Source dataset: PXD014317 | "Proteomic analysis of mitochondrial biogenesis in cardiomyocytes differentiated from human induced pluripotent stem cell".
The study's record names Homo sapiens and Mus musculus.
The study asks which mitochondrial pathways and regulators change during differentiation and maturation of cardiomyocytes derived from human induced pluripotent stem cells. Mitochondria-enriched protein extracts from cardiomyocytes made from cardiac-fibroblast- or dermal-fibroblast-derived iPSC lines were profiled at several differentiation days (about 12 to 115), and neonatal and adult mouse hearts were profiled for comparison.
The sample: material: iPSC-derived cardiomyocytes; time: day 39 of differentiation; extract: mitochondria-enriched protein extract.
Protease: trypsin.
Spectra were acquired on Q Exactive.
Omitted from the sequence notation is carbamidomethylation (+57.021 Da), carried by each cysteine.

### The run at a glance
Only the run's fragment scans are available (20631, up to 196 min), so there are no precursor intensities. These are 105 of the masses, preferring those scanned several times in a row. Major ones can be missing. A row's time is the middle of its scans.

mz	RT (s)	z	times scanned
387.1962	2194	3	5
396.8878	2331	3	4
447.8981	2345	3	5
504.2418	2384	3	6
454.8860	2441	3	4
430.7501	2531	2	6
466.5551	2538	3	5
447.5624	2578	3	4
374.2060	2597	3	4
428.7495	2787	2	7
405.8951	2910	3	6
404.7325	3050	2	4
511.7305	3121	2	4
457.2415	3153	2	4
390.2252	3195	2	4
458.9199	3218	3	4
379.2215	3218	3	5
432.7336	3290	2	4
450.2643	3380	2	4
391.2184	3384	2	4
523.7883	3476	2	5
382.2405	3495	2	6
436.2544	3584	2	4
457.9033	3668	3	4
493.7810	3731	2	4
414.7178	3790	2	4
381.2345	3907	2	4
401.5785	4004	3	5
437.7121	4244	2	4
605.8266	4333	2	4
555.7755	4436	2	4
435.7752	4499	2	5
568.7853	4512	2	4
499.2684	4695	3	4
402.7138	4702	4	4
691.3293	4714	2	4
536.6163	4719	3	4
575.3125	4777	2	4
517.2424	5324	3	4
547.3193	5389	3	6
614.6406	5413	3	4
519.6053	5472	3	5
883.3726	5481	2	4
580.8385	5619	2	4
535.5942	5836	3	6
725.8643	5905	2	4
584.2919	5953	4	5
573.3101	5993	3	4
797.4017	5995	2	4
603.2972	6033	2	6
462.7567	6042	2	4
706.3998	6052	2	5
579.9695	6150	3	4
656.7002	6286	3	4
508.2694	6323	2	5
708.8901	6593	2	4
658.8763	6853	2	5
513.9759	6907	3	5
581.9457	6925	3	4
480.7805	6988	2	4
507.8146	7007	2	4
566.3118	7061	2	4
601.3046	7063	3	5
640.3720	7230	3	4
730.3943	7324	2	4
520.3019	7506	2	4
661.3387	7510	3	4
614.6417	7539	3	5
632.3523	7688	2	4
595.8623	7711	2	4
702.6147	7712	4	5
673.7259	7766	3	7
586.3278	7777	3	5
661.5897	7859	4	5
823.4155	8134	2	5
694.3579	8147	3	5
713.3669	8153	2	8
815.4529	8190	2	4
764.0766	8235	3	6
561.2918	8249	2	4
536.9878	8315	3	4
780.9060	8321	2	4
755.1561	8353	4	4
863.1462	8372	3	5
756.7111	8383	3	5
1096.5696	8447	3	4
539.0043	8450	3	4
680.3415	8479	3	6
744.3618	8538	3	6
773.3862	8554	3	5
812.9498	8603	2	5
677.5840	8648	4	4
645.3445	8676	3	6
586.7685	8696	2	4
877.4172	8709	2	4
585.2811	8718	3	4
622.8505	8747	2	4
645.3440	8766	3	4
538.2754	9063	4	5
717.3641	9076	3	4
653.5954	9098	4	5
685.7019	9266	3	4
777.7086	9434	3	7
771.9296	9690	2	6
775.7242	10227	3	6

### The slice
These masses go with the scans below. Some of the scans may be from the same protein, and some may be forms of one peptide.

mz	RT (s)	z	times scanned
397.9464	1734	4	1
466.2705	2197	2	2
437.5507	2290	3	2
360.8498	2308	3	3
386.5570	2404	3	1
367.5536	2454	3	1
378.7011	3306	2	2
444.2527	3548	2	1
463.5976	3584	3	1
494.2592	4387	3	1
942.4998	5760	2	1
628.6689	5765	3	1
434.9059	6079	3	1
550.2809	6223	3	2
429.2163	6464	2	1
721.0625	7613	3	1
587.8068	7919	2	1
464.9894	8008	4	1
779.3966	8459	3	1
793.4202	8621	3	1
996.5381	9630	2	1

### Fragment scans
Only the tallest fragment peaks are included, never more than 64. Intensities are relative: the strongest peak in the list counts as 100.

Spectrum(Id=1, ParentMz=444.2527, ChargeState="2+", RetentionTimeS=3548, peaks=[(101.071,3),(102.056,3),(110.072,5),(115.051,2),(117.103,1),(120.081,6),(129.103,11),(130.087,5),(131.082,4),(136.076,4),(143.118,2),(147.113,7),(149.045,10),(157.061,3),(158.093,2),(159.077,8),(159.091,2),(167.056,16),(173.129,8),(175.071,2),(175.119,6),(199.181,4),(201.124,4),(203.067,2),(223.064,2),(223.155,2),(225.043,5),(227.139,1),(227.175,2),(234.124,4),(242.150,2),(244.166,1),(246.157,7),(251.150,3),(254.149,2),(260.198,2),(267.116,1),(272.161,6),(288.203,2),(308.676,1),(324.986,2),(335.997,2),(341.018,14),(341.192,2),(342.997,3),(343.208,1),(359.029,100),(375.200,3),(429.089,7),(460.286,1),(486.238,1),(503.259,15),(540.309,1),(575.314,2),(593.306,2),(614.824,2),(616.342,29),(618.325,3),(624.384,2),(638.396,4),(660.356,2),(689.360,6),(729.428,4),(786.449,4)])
Possible sequences:
* TGILQEAR 99%
What each peak is: 175.119 y1+, 246.157 y2+, 375.200 y3+, 503.259 y4+, 616.342 y5+, 308.676 y5++, 729.428 y6+, 786.449 y7+, 159.077 b2+, 272.161 b3+, 158.093 y1-NH3+, 254.149 b3-H2O+, 131.082 a2+, 244.166 a3+, 101.071 Imm-Q, 102.056 Imm-E

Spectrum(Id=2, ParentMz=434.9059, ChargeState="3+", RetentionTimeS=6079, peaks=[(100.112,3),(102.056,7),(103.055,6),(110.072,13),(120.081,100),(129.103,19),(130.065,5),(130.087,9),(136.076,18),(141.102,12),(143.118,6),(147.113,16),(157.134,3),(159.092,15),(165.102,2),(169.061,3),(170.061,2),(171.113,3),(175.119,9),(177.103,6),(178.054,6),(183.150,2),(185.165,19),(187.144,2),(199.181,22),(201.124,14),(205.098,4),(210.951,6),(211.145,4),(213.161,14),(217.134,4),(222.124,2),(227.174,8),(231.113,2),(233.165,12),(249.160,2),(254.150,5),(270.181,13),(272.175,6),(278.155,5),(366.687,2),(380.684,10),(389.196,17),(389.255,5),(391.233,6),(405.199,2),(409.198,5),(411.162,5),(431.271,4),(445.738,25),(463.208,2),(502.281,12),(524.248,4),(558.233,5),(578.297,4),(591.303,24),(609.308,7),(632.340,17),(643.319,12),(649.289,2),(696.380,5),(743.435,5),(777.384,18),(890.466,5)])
Possible sequences:
* EGLLLWCQRK 99%
What each peak is: 147.113 y1+, 431.271 y3+, 591.303 y4+, 777.384 y5+, 389.196 y5++, 890.466 y6+, 445.738 y6++, 502.281 y7++, 129.103 y1-H2O+, 130.087 y1-NH3+, 380.684 y5-NH3++, 169.061 b2-H2O+, 102.056 a1+, 159.092 Imm-W

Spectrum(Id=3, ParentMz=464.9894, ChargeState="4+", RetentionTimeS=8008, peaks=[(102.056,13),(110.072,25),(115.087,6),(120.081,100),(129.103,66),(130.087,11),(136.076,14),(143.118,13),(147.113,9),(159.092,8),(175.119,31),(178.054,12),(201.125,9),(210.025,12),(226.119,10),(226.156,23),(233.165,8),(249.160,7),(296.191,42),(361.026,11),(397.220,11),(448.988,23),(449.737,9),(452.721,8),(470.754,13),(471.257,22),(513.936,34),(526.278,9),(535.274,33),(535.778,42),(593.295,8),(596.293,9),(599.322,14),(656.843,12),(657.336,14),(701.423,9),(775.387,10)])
Possible sequences:
* M(+15.99)GIGGLDKEFSDIFRR 99%
What each peak is: 175.119 y1+, 296.191 y4++, 397.220 y6++, 470.754 y7++, 535.274 y8++, 599.322 y9++, 656.843 y10++, 513.936 y13+++, 448.988 precursor-CH4SO++++, 102.056 Imm-E, 120.081 Imm-F, 535.778 y8++ 13C

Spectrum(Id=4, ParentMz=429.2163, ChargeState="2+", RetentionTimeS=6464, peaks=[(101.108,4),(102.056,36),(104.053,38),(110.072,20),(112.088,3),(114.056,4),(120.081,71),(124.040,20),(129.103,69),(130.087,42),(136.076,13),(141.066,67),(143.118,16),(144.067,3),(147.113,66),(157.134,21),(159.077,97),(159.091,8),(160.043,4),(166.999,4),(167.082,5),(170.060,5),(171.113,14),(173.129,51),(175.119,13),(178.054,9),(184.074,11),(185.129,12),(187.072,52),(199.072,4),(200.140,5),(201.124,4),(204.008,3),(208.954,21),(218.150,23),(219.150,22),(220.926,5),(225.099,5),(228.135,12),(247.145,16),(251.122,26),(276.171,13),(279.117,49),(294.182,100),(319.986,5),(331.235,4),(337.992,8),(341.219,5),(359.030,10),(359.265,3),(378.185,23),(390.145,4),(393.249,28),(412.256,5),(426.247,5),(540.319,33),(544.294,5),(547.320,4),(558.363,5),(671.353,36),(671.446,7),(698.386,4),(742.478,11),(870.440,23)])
Possible sequences:
* GEMFVFK 99%
What each peak is: 147.113 y1+, 294.182 y2+, 393.249 y3+, 540.319 y4+, 671.353 y5+, 187.072 b2+, 129.103 y1-H2O+, 130.087 y1-NH3+, 276.171 y2-H2O+, 159.077 a2+, 219.150 internal FV-CO, 247.145 internal FV, 251.122 internal MF-CO, 279.117 internal MF, 378.185 internal MFV, 101.108 Imm-K, 102.056 Imm-E, 104.053 Imm-M, 120.081 Imm-F

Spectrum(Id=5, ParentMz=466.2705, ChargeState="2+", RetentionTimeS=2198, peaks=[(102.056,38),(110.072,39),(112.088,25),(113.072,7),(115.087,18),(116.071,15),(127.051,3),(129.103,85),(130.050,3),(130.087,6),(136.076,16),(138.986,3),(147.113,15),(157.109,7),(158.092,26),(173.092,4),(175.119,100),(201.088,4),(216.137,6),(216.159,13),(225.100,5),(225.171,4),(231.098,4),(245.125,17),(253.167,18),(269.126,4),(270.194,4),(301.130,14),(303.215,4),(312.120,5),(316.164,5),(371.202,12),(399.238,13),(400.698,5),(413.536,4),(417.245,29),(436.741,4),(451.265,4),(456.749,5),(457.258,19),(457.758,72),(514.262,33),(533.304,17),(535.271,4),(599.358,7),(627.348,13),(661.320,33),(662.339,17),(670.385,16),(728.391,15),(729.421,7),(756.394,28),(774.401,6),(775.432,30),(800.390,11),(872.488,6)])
Possible sequences:
* RLESLASR 99%
What each peak is: 175.119 y1+, 533.304 y5+, 662.339 y6+, 775.432 y7+, 270.194 b2+, 399.238 b3+, 599.358 b5+, 670.385 b6+, 157.109 y1-H2O+, 158.092 y1-NH3+, 245.125 y2-NH3+, 316.164 y3-NH3+, 253.167 b2-NH3+, 457.258 precursor-H2O++, 457.758 precursor-NH3++, 102.056 Imm-E, 112.088 Imm-R-NH3

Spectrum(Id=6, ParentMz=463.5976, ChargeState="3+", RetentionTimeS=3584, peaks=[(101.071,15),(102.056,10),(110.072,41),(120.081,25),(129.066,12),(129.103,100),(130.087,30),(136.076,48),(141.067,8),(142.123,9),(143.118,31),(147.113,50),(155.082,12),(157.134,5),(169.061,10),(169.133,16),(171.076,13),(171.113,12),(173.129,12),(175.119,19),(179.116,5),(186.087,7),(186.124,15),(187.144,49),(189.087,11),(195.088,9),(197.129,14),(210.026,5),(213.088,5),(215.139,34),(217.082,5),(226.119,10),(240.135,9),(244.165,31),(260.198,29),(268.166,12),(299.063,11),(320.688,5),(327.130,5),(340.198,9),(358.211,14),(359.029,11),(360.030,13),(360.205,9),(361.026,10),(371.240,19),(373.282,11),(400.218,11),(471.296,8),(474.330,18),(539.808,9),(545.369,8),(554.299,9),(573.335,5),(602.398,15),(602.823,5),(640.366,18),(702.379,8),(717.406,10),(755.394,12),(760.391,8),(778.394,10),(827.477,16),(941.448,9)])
Possible sequences:
* GKATISNDGATILK 99%
What each peak is: 147.113 y1+, 260.198 y2+, 373.282 y3+, 187.144 y3++, 474.330 y4+, 545.369 y5+, 717.406 y7+, 186.124 b2+, 358.211 b4+, 471.296 b5+, 129.103 y1-H2O+, 130.087 y1-NH3+, 240.135 b3-NH3+, 340.198 b4-H2O+

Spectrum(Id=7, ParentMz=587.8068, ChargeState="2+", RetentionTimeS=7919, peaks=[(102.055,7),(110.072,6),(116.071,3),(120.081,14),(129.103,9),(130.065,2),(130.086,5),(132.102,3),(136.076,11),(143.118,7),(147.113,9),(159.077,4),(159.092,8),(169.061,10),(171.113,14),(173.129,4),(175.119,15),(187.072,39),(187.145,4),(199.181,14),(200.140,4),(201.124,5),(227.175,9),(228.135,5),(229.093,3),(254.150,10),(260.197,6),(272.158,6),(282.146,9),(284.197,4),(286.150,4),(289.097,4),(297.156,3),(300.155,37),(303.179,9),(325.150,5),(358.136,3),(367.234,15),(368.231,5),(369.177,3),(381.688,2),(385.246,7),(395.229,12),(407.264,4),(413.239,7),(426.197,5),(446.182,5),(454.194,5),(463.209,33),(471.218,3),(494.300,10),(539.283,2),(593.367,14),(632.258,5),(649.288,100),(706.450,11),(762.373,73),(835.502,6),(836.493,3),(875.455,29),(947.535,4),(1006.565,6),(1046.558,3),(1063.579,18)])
Compared with scan 2, this peptide measures about 128.10 Da lighter. Shifted by that mass, divided by the ion's charge: that scan's y3+ to 303.179 (y2+ here), y4+ to 463.209 (y3+ here), y5+ to 649.288 (y4+ here), y5++ to 325.150 (y4++ here), y6+ to 762.373 (y5+ here).
Possible sequences:
* EGLLLWCQR 99%
What each peak is: 175.119 y1+, 303.179 y2+, 463.209 y3+, 649.288 y4+, 325.150 y4++, 762.373 y5+, 381.688 y5++, 875.455 y6+, 187.072 b2+, 300.155 b3+, 413.239 b4+, 286.150 y2-NH3+, 446.182 y3-NH3+, 632.258 y4-NH3+, 169.061 b2-H2O+, 282.146 b3-H2O+, 395.229 b4-H2O+, 102.055 a1+, 159.077 a2+, 272.158 a3+, 385.246 a4+, 143.118 internal GL-CO, 171.113 internal GL, 199.181 internal LL-CO, 227.175 internal LL, 284.197 internal GLL, 289.097 internal CQ, 159.092 Imm-W

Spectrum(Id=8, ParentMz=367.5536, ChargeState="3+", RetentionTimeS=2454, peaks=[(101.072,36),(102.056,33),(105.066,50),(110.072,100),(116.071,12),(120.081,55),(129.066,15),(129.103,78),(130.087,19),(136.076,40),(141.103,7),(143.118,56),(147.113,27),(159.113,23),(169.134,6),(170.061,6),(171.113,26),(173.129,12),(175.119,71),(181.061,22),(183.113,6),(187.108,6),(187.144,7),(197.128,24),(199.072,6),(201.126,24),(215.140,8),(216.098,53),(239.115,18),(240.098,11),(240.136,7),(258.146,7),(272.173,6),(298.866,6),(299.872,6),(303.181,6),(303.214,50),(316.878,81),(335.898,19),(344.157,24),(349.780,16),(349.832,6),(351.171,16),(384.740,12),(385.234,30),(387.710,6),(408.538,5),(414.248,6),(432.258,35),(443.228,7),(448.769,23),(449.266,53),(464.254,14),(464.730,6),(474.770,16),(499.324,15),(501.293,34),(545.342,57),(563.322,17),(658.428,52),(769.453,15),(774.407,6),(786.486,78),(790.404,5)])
Possible sequences:
* VSQQILEKR 99%
What each peak is: 175.119 y1+, 303.214 y2+, 432.258 y3+, 545.342 y4+, 658.428 y5+, 786.486 y6+, 501.293 y8++, 187.108 b2+, 443.228 b4+, 414.248 y3-H2O+, 769.453 y6-NH3+, 384.740 y6-H2O++, 385.234 y6-NH3++, 448.769 y7-H2O++, 449.266 y7-NH3++, 159.113 a2+, 344.157 internal SQQ, 101.072 Imm-Q, 102.056 Imm-E

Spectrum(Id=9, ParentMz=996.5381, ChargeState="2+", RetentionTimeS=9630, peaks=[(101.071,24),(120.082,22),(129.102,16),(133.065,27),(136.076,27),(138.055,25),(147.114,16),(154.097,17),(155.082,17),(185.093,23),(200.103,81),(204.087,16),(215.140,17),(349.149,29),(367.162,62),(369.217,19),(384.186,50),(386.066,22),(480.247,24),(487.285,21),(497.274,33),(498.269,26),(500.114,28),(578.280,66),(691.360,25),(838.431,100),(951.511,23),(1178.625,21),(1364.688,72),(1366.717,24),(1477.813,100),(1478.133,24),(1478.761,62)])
Possible sequences:
* QATTIIADNIIFLSDQTK 99%
What each peak is: 147.114 y1+, 578.280 y5+, 691.360 y6+, 838.431 y7+, 951.511 y8+, 1178.625 y10+, 1364.688 y12+, 1477.813 y13+, 200.103 b2+, 129.102 y1-H2O+, 384.186 b4-H2O+, 497.274 b5-H2O+, 101.071 a1+, 215.140 internal TI, 120.082 Imm-F

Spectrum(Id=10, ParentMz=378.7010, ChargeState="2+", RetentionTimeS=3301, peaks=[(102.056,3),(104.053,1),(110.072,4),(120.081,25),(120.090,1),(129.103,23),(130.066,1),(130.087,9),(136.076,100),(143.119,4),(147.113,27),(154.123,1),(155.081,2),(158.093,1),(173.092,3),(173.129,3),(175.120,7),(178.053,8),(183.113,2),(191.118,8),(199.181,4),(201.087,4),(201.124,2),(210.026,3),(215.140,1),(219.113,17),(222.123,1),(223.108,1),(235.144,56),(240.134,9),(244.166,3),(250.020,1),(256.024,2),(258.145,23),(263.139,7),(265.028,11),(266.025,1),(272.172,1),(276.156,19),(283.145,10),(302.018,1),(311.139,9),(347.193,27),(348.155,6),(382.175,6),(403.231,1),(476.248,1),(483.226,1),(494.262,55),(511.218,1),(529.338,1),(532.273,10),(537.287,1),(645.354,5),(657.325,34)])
Possible sequences:
* (-17.03)-QAQVAEK 90%
What each peak is: 147.113 y1+, 276.156 y2+, 347.193 y3+, 645.354 y6+, 311.139 b3+, 129.103 y1-H2O+, 130.087 y1-NH3+, 258.145 y2-H2O+, 155.081 a2+, 102.056 Imm-E

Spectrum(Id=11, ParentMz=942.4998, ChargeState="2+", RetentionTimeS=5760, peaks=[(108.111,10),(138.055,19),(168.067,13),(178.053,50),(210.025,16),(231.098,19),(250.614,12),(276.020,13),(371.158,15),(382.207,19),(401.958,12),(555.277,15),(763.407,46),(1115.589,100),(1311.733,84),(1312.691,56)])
Possible sequences:
* TELASAPVPSPAPPPEAPR 60%
What each peak is: 763.407 y7+, 1115.589 y11+, 231.098 b2+, 555.277 b6-H2O+

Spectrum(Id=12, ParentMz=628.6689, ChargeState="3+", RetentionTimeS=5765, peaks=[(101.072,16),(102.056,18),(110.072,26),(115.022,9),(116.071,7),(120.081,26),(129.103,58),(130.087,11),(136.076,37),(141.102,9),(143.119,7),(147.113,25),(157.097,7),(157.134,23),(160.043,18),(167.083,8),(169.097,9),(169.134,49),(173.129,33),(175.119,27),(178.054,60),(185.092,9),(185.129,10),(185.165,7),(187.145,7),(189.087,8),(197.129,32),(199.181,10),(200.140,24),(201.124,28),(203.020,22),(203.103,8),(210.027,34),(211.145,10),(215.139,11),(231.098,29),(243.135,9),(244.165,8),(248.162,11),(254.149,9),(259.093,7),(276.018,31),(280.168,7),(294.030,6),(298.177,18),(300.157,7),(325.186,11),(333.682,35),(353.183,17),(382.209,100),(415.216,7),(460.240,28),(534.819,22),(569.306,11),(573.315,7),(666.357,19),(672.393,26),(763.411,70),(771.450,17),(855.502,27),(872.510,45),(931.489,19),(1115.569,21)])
Possible sequences:
* TELASAPVPSPAPPPEAPR 90%
What each peak is: 175.119 y1+, 569.306 y5+, 666.357 y6+, 333.682 y6++, 763.411 y7+, 382.209 y7++, 931.489 y9+, 1115.569 y11+, 231.098 b2+, 415.216 b4+, 203.103 a2+, 353.183 internal PSPA, 102.056 Imm-E

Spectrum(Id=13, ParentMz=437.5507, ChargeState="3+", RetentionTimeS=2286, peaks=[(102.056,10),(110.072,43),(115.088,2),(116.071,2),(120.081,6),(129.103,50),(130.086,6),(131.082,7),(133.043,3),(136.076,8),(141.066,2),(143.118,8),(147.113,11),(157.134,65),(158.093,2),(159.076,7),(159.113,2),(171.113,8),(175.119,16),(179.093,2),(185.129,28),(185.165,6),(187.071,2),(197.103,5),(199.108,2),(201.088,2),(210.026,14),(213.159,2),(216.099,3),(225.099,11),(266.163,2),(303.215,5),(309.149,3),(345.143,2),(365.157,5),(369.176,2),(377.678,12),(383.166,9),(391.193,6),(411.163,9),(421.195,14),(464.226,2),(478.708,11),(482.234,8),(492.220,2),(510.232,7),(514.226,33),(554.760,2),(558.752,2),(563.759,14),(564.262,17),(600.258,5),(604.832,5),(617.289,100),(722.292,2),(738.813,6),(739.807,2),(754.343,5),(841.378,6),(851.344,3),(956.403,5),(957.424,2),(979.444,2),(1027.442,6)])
Possible sequences:
* ALVADSHPESER 99%
What each peak is: 175.119 y1+, 391.193 y3+, 617.289 y5+, 309.149 y5++, 754.343 y6+, 377.678 y6++, 841.378 y7+, 421.195 y7++, 956.403 y8+, 478.708 y8++, 1027.442 y9+, 514.226 y9++, 563.759 y10++, 185.129 b2+, 158.093 y1-NH3+, 600.258 y5-NH3+, 554.760 y10-H2O++, 157.134 a2+, 143.118 internal VA-CO, 159.076 internal AD-CO, 171.113 internal VA, 185.165 internal LV-CO, 187.071 internal AD, 197.103 internal SH-CO, 213.159 internal LV, 225.099 internal SH, 411.163 internal ADSH, 102.056 Imm-E, 110.072 Imm-H, 564.262 y10++ 13C

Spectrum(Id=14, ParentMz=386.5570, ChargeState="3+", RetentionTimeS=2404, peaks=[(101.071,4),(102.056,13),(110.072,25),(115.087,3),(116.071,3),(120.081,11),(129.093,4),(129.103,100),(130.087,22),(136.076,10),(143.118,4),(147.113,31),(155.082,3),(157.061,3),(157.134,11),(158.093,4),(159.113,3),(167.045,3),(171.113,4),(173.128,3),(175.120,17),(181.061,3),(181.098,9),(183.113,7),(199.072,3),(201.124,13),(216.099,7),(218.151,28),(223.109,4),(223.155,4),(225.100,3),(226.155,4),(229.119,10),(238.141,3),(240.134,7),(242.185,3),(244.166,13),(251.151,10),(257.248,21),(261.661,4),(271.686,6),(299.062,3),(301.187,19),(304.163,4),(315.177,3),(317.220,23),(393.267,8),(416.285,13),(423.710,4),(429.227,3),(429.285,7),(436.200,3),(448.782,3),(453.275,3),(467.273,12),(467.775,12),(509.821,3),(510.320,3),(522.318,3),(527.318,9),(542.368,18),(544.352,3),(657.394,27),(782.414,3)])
Possible sequences:
* NEEKLQVVAK 99%
What each peak is: 147.113 y1+, 218.151 y2+, 317.220 y3+, 159.113 y3++, 416.285 y4+, 544.352 y5+, 393.267 y7++, 522.318 y9++, 129.103 y1-H2O+, 130.087 y1-NH3+, 201.124 y2-NH3+, 527.318 y5-NH3+, 448.782 y8-H2O++, 216.099 a2+, 101.071 Imm-Q, 102.056 Imm-E

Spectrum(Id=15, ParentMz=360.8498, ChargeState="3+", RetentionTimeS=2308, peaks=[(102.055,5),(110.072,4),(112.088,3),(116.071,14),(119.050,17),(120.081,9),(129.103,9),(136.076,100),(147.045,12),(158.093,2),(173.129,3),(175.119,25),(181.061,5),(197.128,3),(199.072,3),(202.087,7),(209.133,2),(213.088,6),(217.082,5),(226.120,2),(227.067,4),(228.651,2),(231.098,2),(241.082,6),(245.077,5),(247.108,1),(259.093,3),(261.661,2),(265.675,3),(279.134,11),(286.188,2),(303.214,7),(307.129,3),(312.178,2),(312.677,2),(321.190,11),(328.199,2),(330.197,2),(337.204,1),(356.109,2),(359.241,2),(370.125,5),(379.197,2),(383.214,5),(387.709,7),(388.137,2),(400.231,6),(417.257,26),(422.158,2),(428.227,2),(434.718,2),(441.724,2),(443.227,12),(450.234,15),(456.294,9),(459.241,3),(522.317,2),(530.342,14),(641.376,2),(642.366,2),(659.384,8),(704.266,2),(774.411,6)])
Possible sequences:
* YEEEINKR 99%
What each peak is: 175.119 y1+, 303.214 y2+, 417.257 y3+, 209.133 y3++, 530.342 y4+, 265.675 y4++, 659.384 y5+, 330.197 y5++, 459.241 y7++, 422.158 b3+, 158.093 y1-NH3+, 286.188 y2-NH3+, 400.231 y3-NH3+, 641.376 y5-H2O+, 642.366 y5-NH3+, 321.190 y5-H2O++, 450.234 y7-H2O++, 231.098 internal EE-CO, 241.082 internal EE-H2O, 259.093 internal EE, 370.125 internal EEE-H2O, 388.137 internal EEE, 102.055 Imm-E, 112.088 Imm-R-NH3, 136.076 Imm-Y

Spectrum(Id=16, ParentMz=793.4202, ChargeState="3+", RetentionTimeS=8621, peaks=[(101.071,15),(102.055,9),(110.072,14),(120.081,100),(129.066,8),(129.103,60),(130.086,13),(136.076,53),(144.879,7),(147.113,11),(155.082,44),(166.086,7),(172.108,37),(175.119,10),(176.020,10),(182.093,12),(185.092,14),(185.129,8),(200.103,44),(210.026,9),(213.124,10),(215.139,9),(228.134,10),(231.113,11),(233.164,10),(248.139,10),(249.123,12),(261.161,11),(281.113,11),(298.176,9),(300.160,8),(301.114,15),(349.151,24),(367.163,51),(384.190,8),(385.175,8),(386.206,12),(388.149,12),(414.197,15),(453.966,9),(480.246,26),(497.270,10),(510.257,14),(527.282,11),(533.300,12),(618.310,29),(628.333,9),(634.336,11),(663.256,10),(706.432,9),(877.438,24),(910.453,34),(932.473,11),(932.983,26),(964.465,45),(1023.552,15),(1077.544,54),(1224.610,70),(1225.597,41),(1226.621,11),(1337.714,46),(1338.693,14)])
Compared with scan 9, this peptide measures about 386.18 Da heavier. Recurring here: scan 9's b2+. Shifted by that mass: scan 9's y1+ to 533.300 (y4+ here), y5+ to 964.465 (y8+ here), y6+ to 1077.544 (y9+ here), y7+ to 1224.610 (y10+ here), y8+ to 1337.714 (y11+ here).
Possible sequences:
* QATTIIADNIIFLSDQTKEKE 90%
What each peak is: 533.300 y4+, 634.336 y5+, 877.438 y7+, 964.465 y8+, 1077.544 y9+, 1224.610 y10+, 1337.714 y11+, 932.473 y16++, 200.103 b2+, 182.093 b2-H2O+, 384.190 b4-H2O+, 385.175 b4-NH3+, 497.270 b5-H2O+, 910.453 b9-H2O+, 1023.552 b10-H2O+, 101.071 a1+, 172.108 a2+, 185.129 internal IA, 215.139 internal TI, 228.134 internal NI, 233.164 internal IF-CO, 261.161 internal IF, 301.114 internal ADN, 414.197 internal IADN, 102.055 Imm-E, 120.081 Imm-F

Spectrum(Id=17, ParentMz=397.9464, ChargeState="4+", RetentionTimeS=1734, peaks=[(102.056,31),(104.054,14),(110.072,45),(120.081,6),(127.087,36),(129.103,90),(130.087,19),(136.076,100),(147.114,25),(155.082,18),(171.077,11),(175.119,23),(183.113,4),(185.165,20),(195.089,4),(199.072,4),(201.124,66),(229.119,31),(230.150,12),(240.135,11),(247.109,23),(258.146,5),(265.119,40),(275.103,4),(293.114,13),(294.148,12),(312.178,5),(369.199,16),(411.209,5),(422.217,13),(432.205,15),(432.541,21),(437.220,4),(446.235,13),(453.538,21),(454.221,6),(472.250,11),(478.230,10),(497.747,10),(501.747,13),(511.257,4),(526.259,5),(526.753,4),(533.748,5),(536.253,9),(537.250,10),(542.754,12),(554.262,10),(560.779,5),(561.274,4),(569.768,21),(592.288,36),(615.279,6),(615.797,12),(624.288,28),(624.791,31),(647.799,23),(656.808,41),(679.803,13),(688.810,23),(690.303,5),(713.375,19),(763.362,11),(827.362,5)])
Possible sequences:
* IVEYEKEM(+15.99)EKM(+15.99)K 99%
What each peak is: 147.114 y1+, 294.148 y2+, 827.362 y6+, 478.230 y7++, 542.754 y8++, 624.288 y9++, 688.810 y10++, 446.235 b7++, 432.541 b10+++, 129.103 y1-H2O+, 130.087 y1-NH3+, 230.150 y2-CH4SO+, 763.362 y6-CH4SO+, 533.748 y8-H2O++, 592.288 y9-CH4SO++, 615.279 y9-H2O++, 656.808 y10-CH4SO++, 679.803 y10-H2O++, 437.220 b7-H2O++, 185.165 a2+, 102.056 Imm-E, 104.054 Imm-M, 136.076 Imm-Y, 624.791 y9++ 13C

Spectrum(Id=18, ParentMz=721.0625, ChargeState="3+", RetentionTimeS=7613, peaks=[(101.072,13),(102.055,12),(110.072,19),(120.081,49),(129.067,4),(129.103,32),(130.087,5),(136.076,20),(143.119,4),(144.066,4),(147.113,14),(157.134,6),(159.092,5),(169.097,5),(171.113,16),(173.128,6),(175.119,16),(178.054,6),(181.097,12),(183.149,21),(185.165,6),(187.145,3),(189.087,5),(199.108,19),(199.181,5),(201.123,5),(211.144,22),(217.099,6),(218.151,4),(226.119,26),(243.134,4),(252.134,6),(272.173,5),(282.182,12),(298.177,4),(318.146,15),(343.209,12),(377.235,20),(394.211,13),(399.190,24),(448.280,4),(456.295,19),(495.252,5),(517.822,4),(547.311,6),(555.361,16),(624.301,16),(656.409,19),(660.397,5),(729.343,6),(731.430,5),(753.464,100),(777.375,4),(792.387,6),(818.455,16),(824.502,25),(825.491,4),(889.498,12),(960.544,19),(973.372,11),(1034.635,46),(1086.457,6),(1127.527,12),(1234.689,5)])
Possible sequences:
* FSTPAPQPTAEPLAPTVLAPR 99%
What each peak is: 175.119 y1+, 272.173 y2+, 343.209 y3+, 456.295 y4+, 555.361 y5+, 656.409 y6+, 753.464 y7+, 377.235 y7++, 824.502 y8+, 1034.635 y10+, 517.822 y10++, 1127.527 b11+, 217.099 b2-H2O+, 318.146 b3-H2O+, 169.097 internal PA, 171.113 internal TP-CO, 173.128 internal TV-CO, 181.097 internal TP-H2O, 183.149 internal PL-CO, 189.087 internal ST, 199.108 internal TP, 201.123 internal TV, 211.144 internal PL, 226.119 internal PQ, 282.182 internal PLA, 298.177 internal PTV, 394.211 internal PAPQ, 399.190 internal PTAE, 624.301 internal PQPTAE, 101.072 Imm-Q, 102.055 Imm-E, 120.081 Imm-F

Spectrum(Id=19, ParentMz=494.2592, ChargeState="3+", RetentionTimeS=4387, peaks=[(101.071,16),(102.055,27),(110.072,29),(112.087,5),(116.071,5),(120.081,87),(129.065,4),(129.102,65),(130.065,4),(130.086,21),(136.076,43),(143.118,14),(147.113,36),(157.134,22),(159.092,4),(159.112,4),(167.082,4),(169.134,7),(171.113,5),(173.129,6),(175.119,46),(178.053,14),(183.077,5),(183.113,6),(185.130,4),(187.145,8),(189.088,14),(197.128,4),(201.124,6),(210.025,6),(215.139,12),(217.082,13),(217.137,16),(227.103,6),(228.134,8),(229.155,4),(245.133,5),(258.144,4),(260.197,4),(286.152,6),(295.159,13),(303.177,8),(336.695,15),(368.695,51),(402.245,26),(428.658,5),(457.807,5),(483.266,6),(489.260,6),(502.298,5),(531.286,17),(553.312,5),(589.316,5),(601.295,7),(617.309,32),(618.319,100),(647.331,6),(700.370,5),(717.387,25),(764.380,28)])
Possible sequences:
* ALRM(+15.99)EFVSEVQR 99%
What each peak is: 175.119 y1+, 303.177 y2+, 402.245 y3+, 531.286 y4+, 618.319 y5+, 717.387 y6+, 185.130 b2+, 617.309 b5+, 764.380 b6+, 286.152 y2-NH3+, 601.295 y5-NH3+, 700.370 y6-NH3+, 553.312 b5-CH4SO+, 157.134 a2+, 589.316 a5+, 189.088 internal SE-CO, 217.082 internal SE, 228.134 internal VQ, 101.071 Imm-Q, 102.055 Imm-E, 112.087 Imm-R-NH3, 120.081 Imm-F

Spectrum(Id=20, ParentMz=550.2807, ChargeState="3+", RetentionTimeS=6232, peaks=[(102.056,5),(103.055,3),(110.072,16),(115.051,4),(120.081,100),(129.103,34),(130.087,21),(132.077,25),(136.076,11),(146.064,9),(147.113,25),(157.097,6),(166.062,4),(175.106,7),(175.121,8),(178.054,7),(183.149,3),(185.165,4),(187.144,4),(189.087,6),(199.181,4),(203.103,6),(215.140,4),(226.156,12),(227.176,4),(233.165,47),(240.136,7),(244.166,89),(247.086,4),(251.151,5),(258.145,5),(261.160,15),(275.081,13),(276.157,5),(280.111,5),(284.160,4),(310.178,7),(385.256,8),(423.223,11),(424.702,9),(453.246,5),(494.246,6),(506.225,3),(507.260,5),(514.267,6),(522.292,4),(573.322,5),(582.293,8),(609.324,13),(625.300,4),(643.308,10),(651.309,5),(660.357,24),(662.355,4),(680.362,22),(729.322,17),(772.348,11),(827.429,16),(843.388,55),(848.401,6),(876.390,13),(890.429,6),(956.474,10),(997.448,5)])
Possible sequences:
* TTIHEM(+15.99)FLSTLDPK 99%
What each peak is: 147.113 y1+, 244.166 y2+, 573.322 y5+, 660.357 y6+, 203.103 b2+, 453.246 b4+, 582.293 b5+, 729.322 b6+, 876.390 b7+, 129.103 y1-H2O+, 130.087 y1-NH3+, 226.156 y2-H2O+, 175.106 a2+, 848.401 a7+, 187.144 internal TI-CO, 189.087 internal ST, 215.140 internal TI, 233.165 internal FL-CO, 251.151 internal IH, 261.160 internal FL, 102.056 Imm-E, 110.072 Imm-H, 120.081 Imm-F

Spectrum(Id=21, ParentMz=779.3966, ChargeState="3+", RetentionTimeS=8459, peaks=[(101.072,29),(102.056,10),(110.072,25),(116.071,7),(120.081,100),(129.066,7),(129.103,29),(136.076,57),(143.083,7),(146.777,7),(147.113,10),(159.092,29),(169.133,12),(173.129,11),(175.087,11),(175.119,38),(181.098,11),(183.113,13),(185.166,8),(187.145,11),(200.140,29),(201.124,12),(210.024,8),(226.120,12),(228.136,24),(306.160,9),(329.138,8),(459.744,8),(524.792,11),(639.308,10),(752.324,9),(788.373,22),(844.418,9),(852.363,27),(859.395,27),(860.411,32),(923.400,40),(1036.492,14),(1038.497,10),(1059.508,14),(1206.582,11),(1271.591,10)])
Possible sequences:
* QVEGKNPVTIFSLATNEM(+15.99)WR 90%
What each peak is: 175.119 y1+, 852.363 y6+, 923.400 y7+, 1036.492 y8+, 228.136 b2+, 788.373 y6-CH4SO+, 639.308 b6-NH3+, 524.792 b10-H2O++, 101.072 a1+, 200.140 a2+, 173.129 internal VT-CO, 183.113 internal VT-H2O, 201.124 internal VT, 102.056 Imm-E, 120.081 Imm-F, 159.092 Imm-W

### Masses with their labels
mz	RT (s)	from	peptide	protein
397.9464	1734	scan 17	IVEYEKEM(+15.99)EKM(+15.99)K	ATP5PD
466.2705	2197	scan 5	RLESLASR	MYO18A
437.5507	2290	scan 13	ALVADSHPESER	SPTBN1
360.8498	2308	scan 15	YEEEINKR	KRT4 (or a close relative), a contaminant
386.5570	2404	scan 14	NEEKLQVVAK	HSDL1
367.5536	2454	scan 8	VSQQILEKR	ACAD9
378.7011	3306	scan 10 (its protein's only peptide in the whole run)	(-17.03)-QAQVAEK	ARFGAP2 (rests on one peptide)
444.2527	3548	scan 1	TGILQEAR	SYNPO2L
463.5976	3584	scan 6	GKATISNDGATILK	CCT7
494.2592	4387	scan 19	ALRM(+15.99)EFVSEVQR	MRPS26
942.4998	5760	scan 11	TELASAPVPSPAPPPEAPR (uncertain)	SYNPO2L, if the peptide is right
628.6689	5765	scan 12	TELASAPVPSPAPPPEAPR	SYNPO2L
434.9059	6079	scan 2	EGLLLWCQRK	ACTN1 (or a close relative)
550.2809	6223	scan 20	TTIHEM(+15.99)FLSTLDPK	ACOT9
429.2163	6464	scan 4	GEMFVFK	MMP14 (or a close relative)
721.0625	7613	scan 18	FSTPAPQPTAEPLAPTVLAPR	SYNPO2L
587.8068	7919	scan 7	EGLLLWCQR	ACTN1 (or a close relative)
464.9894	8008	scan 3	M(+15.99)GIGGLDKEFSDIFRR	NSF
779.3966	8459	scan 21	QVEGKNPVTIFSLATNEM(+15.99)WR	SSBP1
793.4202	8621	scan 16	QATTIIADNIIFLSDQTKEKE	SSBP1
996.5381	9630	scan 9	QATTIIADNIIFLSDQTK	SSBP1

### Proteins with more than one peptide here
- Scans 1, 12 and 18: 3 peptides of Synaptopodin 2-like protein (SYNPO2L, Q9H987). These scans cover residues 621-628, 890-910 and 922-940 of its 977 residues. Scan 11 may belong here too.
- Scans 2 and 7: 2 peptides of Alpha-actinin-1 (ACTN1, P12814). These scans cover residues 148-157 of its 892 residues. Each could also come from a close relative.
- Scans 9, 16 and 21: 3 peptides of Single-stranded DNA-binding protein, mitochondrial (SSBP1, Q04837). These scans cover residues 47-66 and 128-148 of its 148 residues.